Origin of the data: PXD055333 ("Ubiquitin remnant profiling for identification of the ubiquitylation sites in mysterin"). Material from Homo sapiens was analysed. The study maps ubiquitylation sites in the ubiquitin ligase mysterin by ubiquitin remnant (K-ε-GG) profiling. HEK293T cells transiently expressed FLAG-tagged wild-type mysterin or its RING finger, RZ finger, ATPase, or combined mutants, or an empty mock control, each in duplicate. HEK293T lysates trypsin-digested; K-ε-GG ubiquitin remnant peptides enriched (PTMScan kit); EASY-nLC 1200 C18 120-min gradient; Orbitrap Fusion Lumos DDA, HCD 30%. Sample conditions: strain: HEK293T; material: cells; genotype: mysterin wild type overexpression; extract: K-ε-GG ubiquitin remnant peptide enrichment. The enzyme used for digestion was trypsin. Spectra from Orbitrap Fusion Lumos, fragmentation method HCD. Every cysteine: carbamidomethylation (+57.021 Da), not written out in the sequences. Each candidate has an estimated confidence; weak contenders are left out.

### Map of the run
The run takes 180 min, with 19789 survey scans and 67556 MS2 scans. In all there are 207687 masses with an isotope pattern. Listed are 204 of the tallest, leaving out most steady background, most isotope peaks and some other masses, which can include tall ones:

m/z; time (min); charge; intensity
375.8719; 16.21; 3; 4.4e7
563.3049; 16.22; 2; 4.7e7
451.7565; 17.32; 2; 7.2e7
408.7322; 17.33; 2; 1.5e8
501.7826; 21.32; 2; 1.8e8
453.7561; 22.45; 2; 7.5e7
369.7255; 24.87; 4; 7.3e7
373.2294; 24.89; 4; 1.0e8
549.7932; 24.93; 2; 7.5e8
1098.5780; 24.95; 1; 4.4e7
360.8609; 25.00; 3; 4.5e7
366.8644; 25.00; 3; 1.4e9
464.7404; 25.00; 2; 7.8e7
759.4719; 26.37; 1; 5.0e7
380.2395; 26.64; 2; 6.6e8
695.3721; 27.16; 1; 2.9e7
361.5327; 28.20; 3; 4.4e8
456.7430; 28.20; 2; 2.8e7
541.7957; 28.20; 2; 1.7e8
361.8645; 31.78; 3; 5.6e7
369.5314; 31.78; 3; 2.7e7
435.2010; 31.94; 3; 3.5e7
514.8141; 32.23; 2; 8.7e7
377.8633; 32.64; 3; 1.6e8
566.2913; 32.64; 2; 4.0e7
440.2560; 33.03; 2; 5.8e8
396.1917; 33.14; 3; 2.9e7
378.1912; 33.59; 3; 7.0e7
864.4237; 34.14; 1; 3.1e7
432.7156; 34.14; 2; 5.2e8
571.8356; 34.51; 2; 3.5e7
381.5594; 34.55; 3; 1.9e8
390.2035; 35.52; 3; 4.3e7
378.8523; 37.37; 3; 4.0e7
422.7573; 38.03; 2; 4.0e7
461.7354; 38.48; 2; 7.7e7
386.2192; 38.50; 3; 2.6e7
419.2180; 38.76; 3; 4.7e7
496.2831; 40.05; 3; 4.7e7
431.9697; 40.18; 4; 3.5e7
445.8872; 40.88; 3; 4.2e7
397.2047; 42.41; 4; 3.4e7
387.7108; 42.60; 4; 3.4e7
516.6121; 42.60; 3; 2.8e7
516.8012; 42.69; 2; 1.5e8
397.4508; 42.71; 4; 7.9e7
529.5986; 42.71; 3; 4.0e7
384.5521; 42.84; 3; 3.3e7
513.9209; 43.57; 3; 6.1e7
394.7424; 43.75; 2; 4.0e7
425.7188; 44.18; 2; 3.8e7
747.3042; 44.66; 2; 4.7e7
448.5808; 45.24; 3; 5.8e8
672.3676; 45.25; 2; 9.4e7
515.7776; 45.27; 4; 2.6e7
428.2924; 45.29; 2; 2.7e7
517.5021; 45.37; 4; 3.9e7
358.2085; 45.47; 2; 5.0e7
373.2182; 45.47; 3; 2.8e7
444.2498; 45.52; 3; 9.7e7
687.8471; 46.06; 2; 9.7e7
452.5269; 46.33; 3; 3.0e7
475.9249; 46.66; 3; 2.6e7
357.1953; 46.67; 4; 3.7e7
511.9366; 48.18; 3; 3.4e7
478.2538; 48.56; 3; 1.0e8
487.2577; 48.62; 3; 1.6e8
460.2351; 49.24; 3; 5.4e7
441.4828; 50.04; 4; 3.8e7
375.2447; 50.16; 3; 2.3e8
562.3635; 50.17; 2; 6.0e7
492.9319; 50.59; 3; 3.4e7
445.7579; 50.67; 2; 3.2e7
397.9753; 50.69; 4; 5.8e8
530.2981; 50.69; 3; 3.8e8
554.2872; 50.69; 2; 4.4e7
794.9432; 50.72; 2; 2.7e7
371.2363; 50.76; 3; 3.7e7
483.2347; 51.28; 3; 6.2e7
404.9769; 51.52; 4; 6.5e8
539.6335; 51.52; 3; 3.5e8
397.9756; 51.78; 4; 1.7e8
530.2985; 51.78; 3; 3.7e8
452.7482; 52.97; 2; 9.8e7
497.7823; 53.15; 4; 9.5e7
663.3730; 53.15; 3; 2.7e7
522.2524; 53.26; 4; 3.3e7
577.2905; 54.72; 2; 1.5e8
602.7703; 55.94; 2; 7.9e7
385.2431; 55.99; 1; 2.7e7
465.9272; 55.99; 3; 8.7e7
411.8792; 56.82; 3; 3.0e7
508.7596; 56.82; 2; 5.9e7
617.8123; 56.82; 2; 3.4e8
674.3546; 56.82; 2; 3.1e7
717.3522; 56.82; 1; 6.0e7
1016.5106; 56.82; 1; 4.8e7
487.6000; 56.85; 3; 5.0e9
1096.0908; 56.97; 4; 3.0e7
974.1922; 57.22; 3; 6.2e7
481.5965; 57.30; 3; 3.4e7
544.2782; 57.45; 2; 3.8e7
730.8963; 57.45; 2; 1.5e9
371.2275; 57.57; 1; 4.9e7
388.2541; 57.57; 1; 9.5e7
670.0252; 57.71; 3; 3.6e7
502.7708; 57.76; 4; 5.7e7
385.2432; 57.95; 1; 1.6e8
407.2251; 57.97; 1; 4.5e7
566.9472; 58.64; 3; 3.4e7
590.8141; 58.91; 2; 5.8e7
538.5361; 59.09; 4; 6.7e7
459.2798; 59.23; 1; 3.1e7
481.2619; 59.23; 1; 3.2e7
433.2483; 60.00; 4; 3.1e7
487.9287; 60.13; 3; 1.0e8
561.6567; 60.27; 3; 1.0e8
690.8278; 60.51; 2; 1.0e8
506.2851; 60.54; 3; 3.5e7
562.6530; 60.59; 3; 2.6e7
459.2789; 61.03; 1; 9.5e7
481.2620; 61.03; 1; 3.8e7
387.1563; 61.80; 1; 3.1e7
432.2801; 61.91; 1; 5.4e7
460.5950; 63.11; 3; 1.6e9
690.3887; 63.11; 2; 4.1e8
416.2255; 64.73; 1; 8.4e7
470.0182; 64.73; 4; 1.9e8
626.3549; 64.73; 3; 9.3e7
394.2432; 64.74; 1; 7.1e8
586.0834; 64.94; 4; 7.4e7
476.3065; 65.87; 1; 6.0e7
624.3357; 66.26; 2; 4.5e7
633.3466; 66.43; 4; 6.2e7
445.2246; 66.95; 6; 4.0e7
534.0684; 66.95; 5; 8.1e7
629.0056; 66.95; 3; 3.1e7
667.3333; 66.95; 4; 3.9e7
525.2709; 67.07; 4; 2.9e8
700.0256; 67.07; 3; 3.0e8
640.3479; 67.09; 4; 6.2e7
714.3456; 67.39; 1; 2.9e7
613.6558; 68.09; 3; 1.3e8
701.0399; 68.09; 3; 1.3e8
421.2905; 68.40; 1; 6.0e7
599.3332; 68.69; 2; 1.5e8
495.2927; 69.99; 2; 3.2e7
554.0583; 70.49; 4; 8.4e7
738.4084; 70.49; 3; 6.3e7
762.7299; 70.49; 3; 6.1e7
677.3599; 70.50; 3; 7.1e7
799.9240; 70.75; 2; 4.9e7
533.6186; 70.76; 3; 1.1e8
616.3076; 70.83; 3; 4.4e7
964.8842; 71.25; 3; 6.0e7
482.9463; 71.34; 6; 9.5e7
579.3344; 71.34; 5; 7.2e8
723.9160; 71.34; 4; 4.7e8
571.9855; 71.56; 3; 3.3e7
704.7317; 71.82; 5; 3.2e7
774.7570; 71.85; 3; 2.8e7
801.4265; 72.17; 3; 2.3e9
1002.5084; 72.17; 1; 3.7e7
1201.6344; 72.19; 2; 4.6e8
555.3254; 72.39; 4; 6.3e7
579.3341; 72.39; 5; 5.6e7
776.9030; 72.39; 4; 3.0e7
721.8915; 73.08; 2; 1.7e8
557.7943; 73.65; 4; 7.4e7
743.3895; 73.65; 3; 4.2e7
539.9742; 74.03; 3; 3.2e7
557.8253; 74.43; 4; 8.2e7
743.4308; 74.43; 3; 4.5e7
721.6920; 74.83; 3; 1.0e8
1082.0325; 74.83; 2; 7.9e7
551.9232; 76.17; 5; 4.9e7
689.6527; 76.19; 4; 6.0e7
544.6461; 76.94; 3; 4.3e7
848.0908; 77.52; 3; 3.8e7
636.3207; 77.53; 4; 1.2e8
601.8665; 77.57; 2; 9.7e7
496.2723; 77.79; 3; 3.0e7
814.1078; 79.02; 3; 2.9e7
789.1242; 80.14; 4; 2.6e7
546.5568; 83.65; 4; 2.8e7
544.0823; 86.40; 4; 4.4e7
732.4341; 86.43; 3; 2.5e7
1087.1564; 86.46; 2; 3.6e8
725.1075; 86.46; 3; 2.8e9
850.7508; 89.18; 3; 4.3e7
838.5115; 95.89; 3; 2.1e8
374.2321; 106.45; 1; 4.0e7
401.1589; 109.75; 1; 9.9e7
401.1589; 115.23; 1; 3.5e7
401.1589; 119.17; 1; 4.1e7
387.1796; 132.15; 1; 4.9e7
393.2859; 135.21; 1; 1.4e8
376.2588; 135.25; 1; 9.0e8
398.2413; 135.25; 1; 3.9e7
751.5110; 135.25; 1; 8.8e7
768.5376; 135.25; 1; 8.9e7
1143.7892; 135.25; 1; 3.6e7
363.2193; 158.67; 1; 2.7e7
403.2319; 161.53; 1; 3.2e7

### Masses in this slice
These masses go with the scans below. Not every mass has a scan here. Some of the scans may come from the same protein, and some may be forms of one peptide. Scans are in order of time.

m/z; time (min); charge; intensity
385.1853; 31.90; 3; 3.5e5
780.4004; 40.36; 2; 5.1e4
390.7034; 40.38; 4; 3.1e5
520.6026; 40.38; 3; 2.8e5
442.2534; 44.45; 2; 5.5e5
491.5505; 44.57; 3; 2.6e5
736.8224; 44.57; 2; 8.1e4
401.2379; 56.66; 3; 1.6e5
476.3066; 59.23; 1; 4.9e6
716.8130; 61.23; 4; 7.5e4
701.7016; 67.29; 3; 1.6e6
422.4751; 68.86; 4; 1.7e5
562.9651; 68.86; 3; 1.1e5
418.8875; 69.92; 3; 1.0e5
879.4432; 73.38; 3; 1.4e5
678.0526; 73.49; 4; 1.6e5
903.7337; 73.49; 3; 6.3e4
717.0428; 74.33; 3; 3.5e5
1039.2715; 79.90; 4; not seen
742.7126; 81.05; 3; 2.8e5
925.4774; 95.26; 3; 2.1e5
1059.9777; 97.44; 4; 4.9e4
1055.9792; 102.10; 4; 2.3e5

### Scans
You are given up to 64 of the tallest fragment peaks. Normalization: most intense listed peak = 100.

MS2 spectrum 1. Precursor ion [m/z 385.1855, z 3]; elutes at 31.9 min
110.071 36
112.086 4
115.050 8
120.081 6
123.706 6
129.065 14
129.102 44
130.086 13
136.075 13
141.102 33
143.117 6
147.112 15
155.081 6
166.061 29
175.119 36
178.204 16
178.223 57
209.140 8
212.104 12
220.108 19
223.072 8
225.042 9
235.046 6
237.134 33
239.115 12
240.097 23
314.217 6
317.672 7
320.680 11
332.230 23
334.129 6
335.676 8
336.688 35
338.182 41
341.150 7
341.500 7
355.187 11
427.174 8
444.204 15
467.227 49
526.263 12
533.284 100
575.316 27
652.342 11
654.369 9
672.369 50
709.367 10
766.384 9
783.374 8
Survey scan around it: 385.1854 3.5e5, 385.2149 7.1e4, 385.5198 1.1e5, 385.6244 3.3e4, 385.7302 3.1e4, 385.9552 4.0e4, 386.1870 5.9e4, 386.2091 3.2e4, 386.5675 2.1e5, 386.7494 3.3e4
Sequence: QQMGK[GG]EYR [high]
Ions assigned: 175.119 y1 | 338.182 y2 | 467.227 y3 | 709.367 y4 | 355.187 y4++ | 766.384 y5 | 239.115 b2-H2O | 240.097 b2-NH3 | 427.174 b4-H2O | 112.086 immonium R-NH3 | 136.075 immonium Y

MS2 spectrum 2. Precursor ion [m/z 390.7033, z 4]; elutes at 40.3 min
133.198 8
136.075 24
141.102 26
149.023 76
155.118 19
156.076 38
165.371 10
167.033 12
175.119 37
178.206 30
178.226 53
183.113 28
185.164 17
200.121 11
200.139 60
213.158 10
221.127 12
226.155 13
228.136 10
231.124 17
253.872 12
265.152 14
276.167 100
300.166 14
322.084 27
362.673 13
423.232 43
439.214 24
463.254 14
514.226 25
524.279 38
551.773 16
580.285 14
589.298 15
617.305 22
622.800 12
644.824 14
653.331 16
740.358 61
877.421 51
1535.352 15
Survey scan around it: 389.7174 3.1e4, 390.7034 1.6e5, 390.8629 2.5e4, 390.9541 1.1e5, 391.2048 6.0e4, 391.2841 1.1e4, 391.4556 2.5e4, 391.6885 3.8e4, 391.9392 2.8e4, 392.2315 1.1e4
Sequence: NLVNK[GG]HSETFTR [high]
Ions assigned: 175.119 y1 | 276.167 y2 | 423.232 y3 | 524.279 y4 | 653.331 y5 | 740.358 y6 | 877.421 y7 | 439.214 y7++ | 617.305 y9++ | 228.136 b2 | 551.773 y8-NH3++ | 200.139 a2 | 185.164 internal LV-CO | 213.158 internal LV

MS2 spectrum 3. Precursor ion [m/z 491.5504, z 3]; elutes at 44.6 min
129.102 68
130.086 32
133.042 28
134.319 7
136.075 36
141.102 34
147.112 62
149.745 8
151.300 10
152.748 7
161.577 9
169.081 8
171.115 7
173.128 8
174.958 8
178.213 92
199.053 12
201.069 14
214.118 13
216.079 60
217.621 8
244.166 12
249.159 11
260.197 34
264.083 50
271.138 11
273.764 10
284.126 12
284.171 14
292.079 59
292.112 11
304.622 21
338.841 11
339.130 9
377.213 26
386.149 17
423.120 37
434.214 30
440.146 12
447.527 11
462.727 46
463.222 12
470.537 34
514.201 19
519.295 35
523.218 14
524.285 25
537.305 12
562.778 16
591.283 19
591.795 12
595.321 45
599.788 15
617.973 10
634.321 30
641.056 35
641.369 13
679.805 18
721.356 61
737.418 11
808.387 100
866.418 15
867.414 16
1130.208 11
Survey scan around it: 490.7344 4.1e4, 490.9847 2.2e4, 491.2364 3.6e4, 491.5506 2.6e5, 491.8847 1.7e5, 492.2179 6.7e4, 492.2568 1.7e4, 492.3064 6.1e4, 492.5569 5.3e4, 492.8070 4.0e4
Sequence: CMMK[GG]SSDCVIK [high]
Ions assigned: 147.112 y1 | 260.197 y2 | 519.295 y4 | 634.321 y5 | 721.356 y6 | 808.387 y7 | 591.283 y9++ | 292.079 b2 | 423.120 b3 | 129.102 y1-H2O | 130.086 y1-NH3 | 133.042 a1 | 264.083 a2

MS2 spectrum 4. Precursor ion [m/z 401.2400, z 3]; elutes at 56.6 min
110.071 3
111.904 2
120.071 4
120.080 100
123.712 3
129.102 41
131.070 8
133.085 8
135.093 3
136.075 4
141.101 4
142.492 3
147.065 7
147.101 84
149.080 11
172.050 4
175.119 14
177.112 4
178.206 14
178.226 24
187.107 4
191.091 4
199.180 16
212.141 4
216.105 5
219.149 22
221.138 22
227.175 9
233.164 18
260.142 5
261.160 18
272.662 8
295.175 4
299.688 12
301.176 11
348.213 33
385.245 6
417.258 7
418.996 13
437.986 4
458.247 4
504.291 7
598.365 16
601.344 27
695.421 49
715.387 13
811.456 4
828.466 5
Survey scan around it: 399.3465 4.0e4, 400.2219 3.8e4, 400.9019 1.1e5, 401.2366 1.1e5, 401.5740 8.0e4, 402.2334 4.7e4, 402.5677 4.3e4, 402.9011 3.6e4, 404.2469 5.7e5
Sequence: FLILNPSK[GG]R [high]
Ions assigned: 175.119 y1 | 417.258 y2 | 504.291 y3 | 601.344 y4 | 301.176 y4++ | 715.387 y5 | 828.466 y6 | 261.160 b2 | 233.164 a2 | 120.080 immonium F

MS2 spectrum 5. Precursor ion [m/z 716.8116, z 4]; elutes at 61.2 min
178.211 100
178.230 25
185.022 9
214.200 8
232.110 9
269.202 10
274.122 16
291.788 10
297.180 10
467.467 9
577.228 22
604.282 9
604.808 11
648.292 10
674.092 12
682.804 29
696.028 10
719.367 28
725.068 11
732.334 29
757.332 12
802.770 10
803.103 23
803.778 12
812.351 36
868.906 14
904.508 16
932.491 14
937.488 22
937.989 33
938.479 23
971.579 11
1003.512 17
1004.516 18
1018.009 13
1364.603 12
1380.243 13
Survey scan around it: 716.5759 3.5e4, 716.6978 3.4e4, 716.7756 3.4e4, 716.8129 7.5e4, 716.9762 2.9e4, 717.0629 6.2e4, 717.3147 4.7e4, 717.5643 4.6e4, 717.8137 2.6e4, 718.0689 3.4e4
Sequence: ESTNYPGDYTLCVSCDGK[GG]VEHYR [fairly high]
Ions assigned: 604.282 y4 | 1364.603 y10 | 682.804 y10++ | 732.334 y11++ | 812.351 y12++ | 868.906 y13++ | 757.332 y18+++ | 577.228 b5-H2O

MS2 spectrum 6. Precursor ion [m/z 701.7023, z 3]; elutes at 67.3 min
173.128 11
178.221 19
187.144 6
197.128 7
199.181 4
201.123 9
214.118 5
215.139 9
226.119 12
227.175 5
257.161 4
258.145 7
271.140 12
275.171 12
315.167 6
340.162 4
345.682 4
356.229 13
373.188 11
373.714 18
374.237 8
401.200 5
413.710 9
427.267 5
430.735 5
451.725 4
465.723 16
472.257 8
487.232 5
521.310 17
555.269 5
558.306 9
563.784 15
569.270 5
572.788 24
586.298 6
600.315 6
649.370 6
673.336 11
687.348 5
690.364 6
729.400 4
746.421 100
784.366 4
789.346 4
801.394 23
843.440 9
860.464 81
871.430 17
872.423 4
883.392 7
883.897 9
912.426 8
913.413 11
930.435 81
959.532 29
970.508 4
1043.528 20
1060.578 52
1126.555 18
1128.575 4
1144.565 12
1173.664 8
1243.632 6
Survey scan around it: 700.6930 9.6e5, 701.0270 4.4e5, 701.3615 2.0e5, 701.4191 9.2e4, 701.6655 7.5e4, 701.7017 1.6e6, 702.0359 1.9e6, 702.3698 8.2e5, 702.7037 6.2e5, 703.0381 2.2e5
Sequence: LK[GG]AMDQEITVNPQFVQK [high]
Ions assigned: 275.171 y2 | 374.237 y3 | 521.310 y4 | 649.370 y5 | 746.421 y6 | 373.714 y6++ | 860.464 y7 | 430.735 y7++ | 959.532 y8 | 1060.578 y9 | 1173.664 y10 | 356.229 b2 | 427.267 b3 | 558.306 b4 | 673.336 b5 | 801.394 b6 | 401.200 b6++ | 930.435 b7 | 465.723 b7++ | 1043.528 b8 | 1144.565 b9 | 572.788 b9++ | 1243.632 b10 | 257.161 y2-H2O | 258.145 y2-NH3 | 729.400 y6-NH3 | 843.440 y7-NH3 | 784.366 b6-NH3 | 912.426 b7-H2O | 913.413 b7-NH3 | 1126.555 b9-H2O | 563.784 b9-H2O++ | 173.128 internal TV-CO | 187.144 internal IT-CO | 197.128 internal IT-H2O | 201.123 internal TV | 214.118 internal VN | 215.139 internal IT | 226.119 internal PQ | 315.167 internal TVN | 340.162 internal NPQ | 373.188 internal PQF | 472.257 internal PQFV | 487.232 internal NPQF | 600.315 internal PQFVQ

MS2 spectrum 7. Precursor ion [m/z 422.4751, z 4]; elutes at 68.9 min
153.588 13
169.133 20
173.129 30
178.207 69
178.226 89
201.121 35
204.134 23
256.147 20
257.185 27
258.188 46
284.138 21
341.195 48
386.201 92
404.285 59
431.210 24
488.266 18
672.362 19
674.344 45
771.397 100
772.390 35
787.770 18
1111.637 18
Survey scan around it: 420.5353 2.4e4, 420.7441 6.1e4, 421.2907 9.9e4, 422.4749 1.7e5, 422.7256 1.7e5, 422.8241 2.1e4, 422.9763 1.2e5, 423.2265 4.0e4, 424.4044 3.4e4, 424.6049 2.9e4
Sequence: AGTK[GG]LSLMPWFHGK [fairly high]
Ions assigned: 204.134 y2 | 341.195 y3 | 488.266 y4 | 674.344 y5 | 771.397 y6 | 386.201 y6++ | 672.362 b6 | 431.210 internal PWF

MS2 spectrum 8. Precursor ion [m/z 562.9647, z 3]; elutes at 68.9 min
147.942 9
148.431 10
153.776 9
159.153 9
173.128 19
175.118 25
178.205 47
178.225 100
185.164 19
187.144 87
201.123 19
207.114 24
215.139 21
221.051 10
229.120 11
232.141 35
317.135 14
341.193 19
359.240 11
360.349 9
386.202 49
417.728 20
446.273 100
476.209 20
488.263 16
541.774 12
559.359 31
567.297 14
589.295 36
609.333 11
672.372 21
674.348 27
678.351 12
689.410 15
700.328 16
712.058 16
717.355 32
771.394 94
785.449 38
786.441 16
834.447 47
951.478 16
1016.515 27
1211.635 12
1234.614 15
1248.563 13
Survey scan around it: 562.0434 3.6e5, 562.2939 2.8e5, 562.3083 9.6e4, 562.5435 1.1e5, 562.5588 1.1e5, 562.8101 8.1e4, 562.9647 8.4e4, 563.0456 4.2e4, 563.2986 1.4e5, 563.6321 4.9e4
Same neutral mass as scan 7, in a different charge state and at about the same time. The peaks in common include that scan's b6, y3, y4, y5, y6 and y6++.
Sequence: AGTK[GG]LSLMPWFHGK [fairly high]
Ions assigned: 341.193 y3 | 488.263 y4 | 674.348 y5 | 771.394 y6 | 386.202 y6++ | 672.372 b6 | 785.449 b7

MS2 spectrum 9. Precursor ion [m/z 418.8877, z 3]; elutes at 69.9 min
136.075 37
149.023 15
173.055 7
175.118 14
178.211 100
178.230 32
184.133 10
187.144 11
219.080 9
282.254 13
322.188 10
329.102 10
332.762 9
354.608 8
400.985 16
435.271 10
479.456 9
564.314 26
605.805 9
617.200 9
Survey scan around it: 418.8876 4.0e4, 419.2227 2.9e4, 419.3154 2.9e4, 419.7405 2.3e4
Sequence: GDYLK[GG]ELFR [high]
Ions assigned: 175.118 y1 | 322.188 y2 | 435.271 y3 | 564.314 y4 | 173.055 b2 | 136.075 immonium Y

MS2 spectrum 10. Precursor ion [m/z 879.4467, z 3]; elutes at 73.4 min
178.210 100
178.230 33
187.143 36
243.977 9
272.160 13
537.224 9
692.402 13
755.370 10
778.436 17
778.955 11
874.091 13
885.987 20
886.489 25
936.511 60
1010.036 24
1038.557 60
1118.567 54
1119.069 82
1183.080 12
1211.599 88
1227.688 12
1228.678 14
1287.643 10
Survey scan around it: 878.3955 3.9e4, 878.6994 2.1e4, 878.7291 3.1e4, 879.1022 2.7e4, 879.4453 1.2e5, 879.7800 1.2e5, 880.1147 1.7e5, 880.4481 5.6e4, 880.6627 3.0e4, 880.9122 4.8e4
Sequence: TLGECGFTSQTARPQAPATVGLAFR [fairly high]
Ions assigned: 1227.688 y12 | 692.402 y13++ | 778.436 y15++ | 885.987 y17++ | 936.511 y18++ | 1010.036 y19++ | 1038.557 y20++ | 1118.567 y21++ | 1183.080 y22++ | 1211.599 y23++ | 272.160 b3 | 187.143 a2 | 886.489 y17++ 13C | 1119.069 y21++ 13C

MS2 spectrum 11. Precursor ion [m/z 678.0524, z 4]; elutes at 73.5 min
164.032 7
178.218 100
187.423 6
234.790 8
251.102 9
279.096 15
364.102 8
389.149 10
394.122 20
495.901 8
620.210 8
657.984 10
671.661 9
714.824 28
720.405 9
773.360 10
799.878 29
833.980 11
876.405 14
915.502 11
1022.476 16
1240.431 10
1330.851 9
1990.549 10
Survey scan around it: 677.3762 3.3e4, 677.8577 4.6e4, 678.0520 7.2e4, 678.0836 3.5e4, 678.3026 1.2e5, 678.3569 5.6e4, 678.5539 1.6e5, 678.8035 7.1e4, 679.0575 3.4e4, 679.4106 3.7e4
Sequence: YDDMAAAMK[GG]AVTEQGHELSNEER [fairly high]
Ions assigned: 876.405 y7 | 714.824 y12++ | 799.878 y14++ | 657.984 y16+++ | 279.096 b2 | 394.122 b3 | 251.102 a2 | 389.149 internal DMAA

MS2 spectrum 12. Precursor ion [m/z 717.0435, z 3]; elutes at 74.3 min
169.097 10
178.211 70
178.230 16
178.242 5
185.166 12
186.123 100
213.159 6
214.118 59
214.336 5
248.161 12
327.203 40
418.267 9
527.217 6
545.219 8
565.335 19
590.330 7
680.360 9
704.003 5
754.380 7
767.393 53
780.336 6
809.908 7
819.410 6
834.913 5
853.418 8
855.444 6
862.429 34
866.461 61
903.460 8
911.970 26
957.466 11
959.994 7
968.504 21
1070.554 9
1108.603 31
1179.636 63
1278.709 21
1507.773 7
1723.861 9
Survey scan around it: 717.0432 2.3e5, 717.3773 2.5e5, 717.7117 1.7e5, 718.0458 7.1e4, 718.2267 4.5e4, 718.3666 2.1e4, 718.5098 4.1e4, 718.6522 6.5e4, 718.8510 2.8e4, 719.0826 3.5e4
Sequence: NVLVSEDNVAK[GG]VSDFGLTK [high]
Ions assigned: 248.161 y2 | 418.267 y4 | 565.335 y5 | 680.360 y6 | 767.393 y7 | 866.461 y8 | 1108.603 y9 | 1179.636 y10 | 590.330 y10++ | 1278.709 y11 | 1507.773 y13 | 1723.861 y15 | 862.429 y15++ | 911.970 y16++ | 968.504 y17++ | 214.118 b2 | 327.203 b3 | 809.908 y14-H2O++ | 903.460 y16-NH3++ | 959.994 y17-NH3++ | 186.123 a2 | 185.166 internal VL-CO | 213.159 internal VL

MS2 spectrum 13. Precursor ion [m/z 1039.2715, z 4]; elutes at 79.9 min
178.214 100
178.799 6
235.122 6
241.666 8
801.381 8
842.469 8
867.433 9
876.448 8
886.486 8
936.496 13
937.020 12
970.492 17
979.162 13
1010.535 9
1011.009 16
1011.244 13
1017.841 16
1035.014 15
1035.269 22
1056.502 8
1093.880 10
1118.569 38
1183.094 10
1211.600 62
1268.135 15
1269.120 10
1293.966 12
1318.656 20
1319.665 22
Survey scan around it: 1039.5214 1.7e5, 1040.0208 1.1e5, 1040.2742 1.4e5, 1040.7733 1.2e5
Relative to scan 10, the neutral mass is about 1517.74 Da heavier. The peaks in common include that scan's y18++, y21++, y22++ and y23++.
Sequence: LYKDDQLLDDGK[GG]TLGECGFTSQTARPQAPATVGLAFR [medium]; else LYK[GG]DDQLLDDGKTLGECGFTSQTARPQAPATVGLAFR [very low]
Ions assigned (first sequence): 842.469 y16++ | 936.496 y18++ | 1118.569 y21++ | 1183.094 y22++ | 1211.600 y23++ | 1268.135 y24++ | 1318.656 y25++ | 979.162 y27+++ | 876.448 b7 | 801.381 b13-H2O++ | 1035.014 parent-NH3++++ | 1035.269 parent-NH3++++ 13C

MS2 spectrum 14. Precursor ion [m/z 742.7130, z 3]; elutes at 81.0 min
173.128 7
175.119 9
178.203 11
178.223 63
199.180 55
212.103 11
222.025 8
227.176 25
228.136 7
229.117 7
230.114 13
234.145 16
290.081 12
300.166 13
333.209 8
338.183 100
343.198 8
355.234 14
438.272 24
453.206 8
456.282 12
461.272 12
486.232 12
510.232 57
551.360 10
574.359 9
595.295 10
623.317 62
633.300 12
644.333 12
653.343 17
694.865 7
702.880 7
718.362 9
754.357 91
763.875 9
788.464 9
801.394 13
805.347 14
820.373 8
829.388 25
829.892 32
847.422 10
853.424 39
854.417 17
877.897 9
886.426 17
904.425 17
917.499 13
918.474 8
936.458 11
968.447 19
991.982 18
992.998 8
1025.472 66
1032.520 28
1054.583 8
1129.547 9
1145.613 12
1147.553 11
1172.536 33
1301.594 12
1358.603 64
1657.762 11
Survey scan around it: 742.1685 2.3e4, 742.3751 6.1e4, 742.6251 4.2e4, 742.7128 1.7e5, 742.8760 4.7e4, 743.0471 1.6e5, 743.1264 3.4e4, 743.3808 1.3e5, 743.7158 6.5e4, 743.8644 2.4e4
Sequence: LLQTIGK[GG]GEFGDVMLGDYR [high]
Ions assigned: 175.119 y1 | 338.183 y2 | 453.206 y3 | 510.232 y4 | 623.317 y5 | 754.357 y6 | 853.424 y7 | 968.447 y8 | 1025.472 y9 | 1172.536 y10 | 1301.594 y11 | 1358.603 y12 | 1657.762 y14 | 829.388 y14++ | 936.458 y16++ | 227.176 b2 | 355.234 b3 | 456.282 b4 | 1054.583 b9 | 820.373 y14-H2O++ | 991.982 y17-NH3++ | 438.272 b4-H2O | 551.360 b5-H2O | 199.180 a2 | 212.103 internal QT-H2O | 230.114 internal QT | 300.166 internal GK[GG] | 343.198 internal LQT | 486.232 internal GK[GG]GE | 829.892 y14++ 13C

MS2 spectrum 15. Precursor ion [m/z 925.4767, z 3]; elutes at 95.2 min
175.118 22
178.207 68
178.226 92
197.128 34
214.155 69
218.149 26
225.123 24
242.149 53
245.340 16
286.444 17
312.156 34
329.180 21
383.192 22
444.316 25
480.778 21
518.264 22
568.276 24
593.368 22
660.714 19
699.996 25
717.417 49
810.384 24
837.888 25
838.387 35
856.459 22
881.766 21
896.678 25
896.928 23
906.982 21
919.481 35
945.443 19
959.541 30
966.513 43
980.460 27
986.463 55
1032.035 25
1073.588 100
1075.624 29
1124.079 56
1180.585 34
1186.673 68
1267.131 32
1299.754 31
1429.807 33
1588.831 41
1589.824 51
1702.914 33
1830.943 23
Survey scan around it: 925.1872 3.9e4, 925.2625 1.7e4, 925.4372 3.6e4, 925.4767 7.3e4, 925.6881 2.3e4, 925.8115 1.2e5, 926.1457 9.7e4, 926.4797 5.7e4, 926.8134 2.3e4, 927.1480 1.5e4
Sequence: QLSAQGQMTQLCELINK[GG]SGELLAK [high]
Ions assigned: 218.149 y2 | 444.316 y4 | 717.417 y7 | 959.541 y8 | 1073.588 y9 | 1186.673 y10 | 1299.754 y11 | 1588.831 y13 | 1124.079 y19++ | 1267.131 y22++ | 242.149 b2 | 329.180 b3 | 945.443 b9 | 906.982 y15-NH3++ | 225.123 b2-NH3 | 312.156 b3-NH3 | 383.192 b4-NH3 | 568.276 b6-NH3 | 214.155 a2 | 919.481 parent-H2O+++ | 1589.824 y13 13C

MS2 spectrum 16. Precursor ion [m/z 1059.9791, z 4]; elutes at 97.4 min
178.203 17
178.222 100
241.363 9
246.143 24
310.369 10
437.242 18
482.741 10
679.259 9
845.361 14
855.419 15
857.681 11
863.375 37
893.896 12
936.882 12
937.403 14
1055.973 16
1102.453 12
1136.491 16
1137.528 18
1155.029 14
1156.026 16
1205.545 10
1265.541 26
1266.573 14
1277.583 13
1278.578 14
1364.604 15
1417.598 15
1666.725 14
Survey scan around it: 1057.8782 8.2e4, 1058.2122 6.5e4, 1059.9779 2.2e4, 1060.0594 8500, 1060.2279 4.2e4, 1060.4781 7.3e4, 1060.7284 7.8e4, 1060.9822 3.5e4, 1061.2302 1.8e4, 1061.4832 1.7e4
Sequence: ADDTFEALCIEPFSSPPELPDVM[Oxidation]K[GG]PQDSGSSANEQAVQ [low]
Ions assigned: 246.143 y2 | 1417.598 y14 | 1277.583 y23++ | 1364.604 y25++ | 679.259 b6 | 863.375 b8 | 1136.491 b10 | 1265.541 b11 | 845.361 b8-H2O

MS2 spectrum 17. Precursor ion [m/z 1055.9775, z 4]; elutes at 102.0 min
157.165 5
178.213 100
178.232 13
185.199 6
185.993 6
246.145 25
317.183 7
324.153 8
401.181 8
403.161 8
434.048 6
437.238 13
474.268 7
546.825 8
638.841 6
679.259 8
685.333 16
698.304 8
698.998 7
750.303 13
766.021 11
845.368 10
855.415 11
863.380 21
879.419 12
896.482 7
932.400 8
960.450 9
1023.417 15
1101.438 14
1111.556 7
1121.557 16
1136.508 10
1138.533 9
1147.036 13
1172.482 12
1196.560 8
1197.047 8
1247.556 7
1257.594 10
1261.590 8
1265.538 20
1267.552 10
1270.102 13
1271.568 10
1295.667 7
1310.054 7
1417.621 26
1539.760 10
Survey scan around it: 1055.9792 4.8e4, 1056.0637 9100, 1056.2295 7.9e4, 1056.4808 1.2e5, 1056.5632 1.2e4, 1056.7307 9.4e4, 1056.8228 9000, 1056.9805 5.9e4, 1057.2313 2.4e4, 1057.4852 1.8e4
Sequence: ADDTFEALCIEPFSSPPELPDVMK[GG]PQDSGSSANEQAVQ [low]
Ions assigned: 246.145 y2 | 317.183 y3 | 1417.621 y14 | 679.259 b6 | 863.380 b8 | 1023.417 b9 | 1265.538 b11 | 845.368 b8-H2O | 324.153 internal PPE | 437.238 internal PPEL | 685.333 internal PDVMK[GG]

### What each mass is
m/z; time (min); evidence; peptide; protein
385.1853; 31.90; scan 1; QQMGK[GG]EYR; YWHAB
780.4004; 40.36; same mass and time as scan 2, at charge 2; NLVNK[GG]HSETFTR; COPS3
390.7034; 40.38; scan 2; NLVNK[GG]HSETFTR; COPS3
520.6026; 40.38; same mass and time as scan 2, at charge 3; NLVNK[GG]HSETFTR; COPS3
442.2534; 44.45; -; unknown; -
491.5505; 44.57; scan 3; CMMK[GG]SSDCVIK; ZNF330
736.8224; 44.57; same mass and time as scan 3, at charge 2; CMMK[GG]SSDCVIK; ZNF330
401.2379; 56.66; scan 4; FLILNPSK[GG]R; MARK2
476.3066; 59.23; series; probably a PEG-type polymer or detergent, in a series 44.026 Da apart in neutral mass; -
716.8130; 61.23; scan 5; ESTNYPGDYTLCVSCDGK[GG]VEHYR; CSK
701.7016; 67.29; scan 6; LK[GG]AMDQEITVNPQFVQK; COPS3
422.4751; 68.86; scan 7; AGTK[GG]LSLMPWFHGK; CSK
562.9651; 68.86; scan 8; AGTK[GG]LSLMPWFHGK; CSK
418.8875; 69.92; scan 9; GDYLK[GG]ELFR; RNGTT
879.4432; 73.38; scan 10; TLGECGFTSQTARPQAPATVGLAFR; ELOB
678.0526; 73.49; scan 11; YDDMAAAMK[GG]AVTEQGHELSNEER; YWHAB
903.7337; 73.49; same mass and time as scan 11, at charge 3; YDDMAAAMK[GG]AVTEQGHELSNEER; YWHAB
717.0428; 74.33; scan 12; NVLVSEDNVAK[GG]VSDFGLTK; CSK
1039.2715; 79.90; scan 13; LYKDDQLLDDGK[GG]TLGECGFTSQTARPQAPATVGLAFR (site uncertain); ELOB
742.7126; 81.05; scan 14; LLQTIGK[GG]GEFGDVMLGDYR; CSK
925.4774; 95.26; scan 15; QLSAQGQMTQLCELINK[GG]SGELLAK; COPS3
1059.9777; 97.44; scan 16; ADDTFEALCIEPFSSPPELPDVM[Oxidation]K[GG]PQDSGSSANEQAVQ (uncertain); ELOB, if the peptide is right
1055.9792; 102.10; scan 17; ADDTFEALCIEPFSSPPELPDVMK[GG]PQDSGSSANEQAVQ (uncertain); ELOB, if the peptide is right

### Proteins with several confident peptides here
- Scans 1 and 11: 2 peptides of 14-3-3 protein beta/alpha (YWHAB, P31946). These scans cover residues 21-43 and 78-85 of its 246 residues.
- Scans 2, 6 and 15: 3 peptides of COP9 signalosome complex subunit 3 (COPS3, Q9UNS2). These scans cover residues 14-37, 277-288 and 390-406 of its 423 residues.
- Scans 5, 7, 8, 12 and 14: 4 peptides of Tyrosine-protein kinase CSK (CSK, P41240). These scans cover residues 73-86, 108-130, 197-215 and 319-337 of its 450 residues.
- Scans 10 and 13: 2 peptides of Elongin-B (ELOB, Q15370). These scans cover residues 44-80 of its 118 residues. Scans 16 and 17 may belong here too.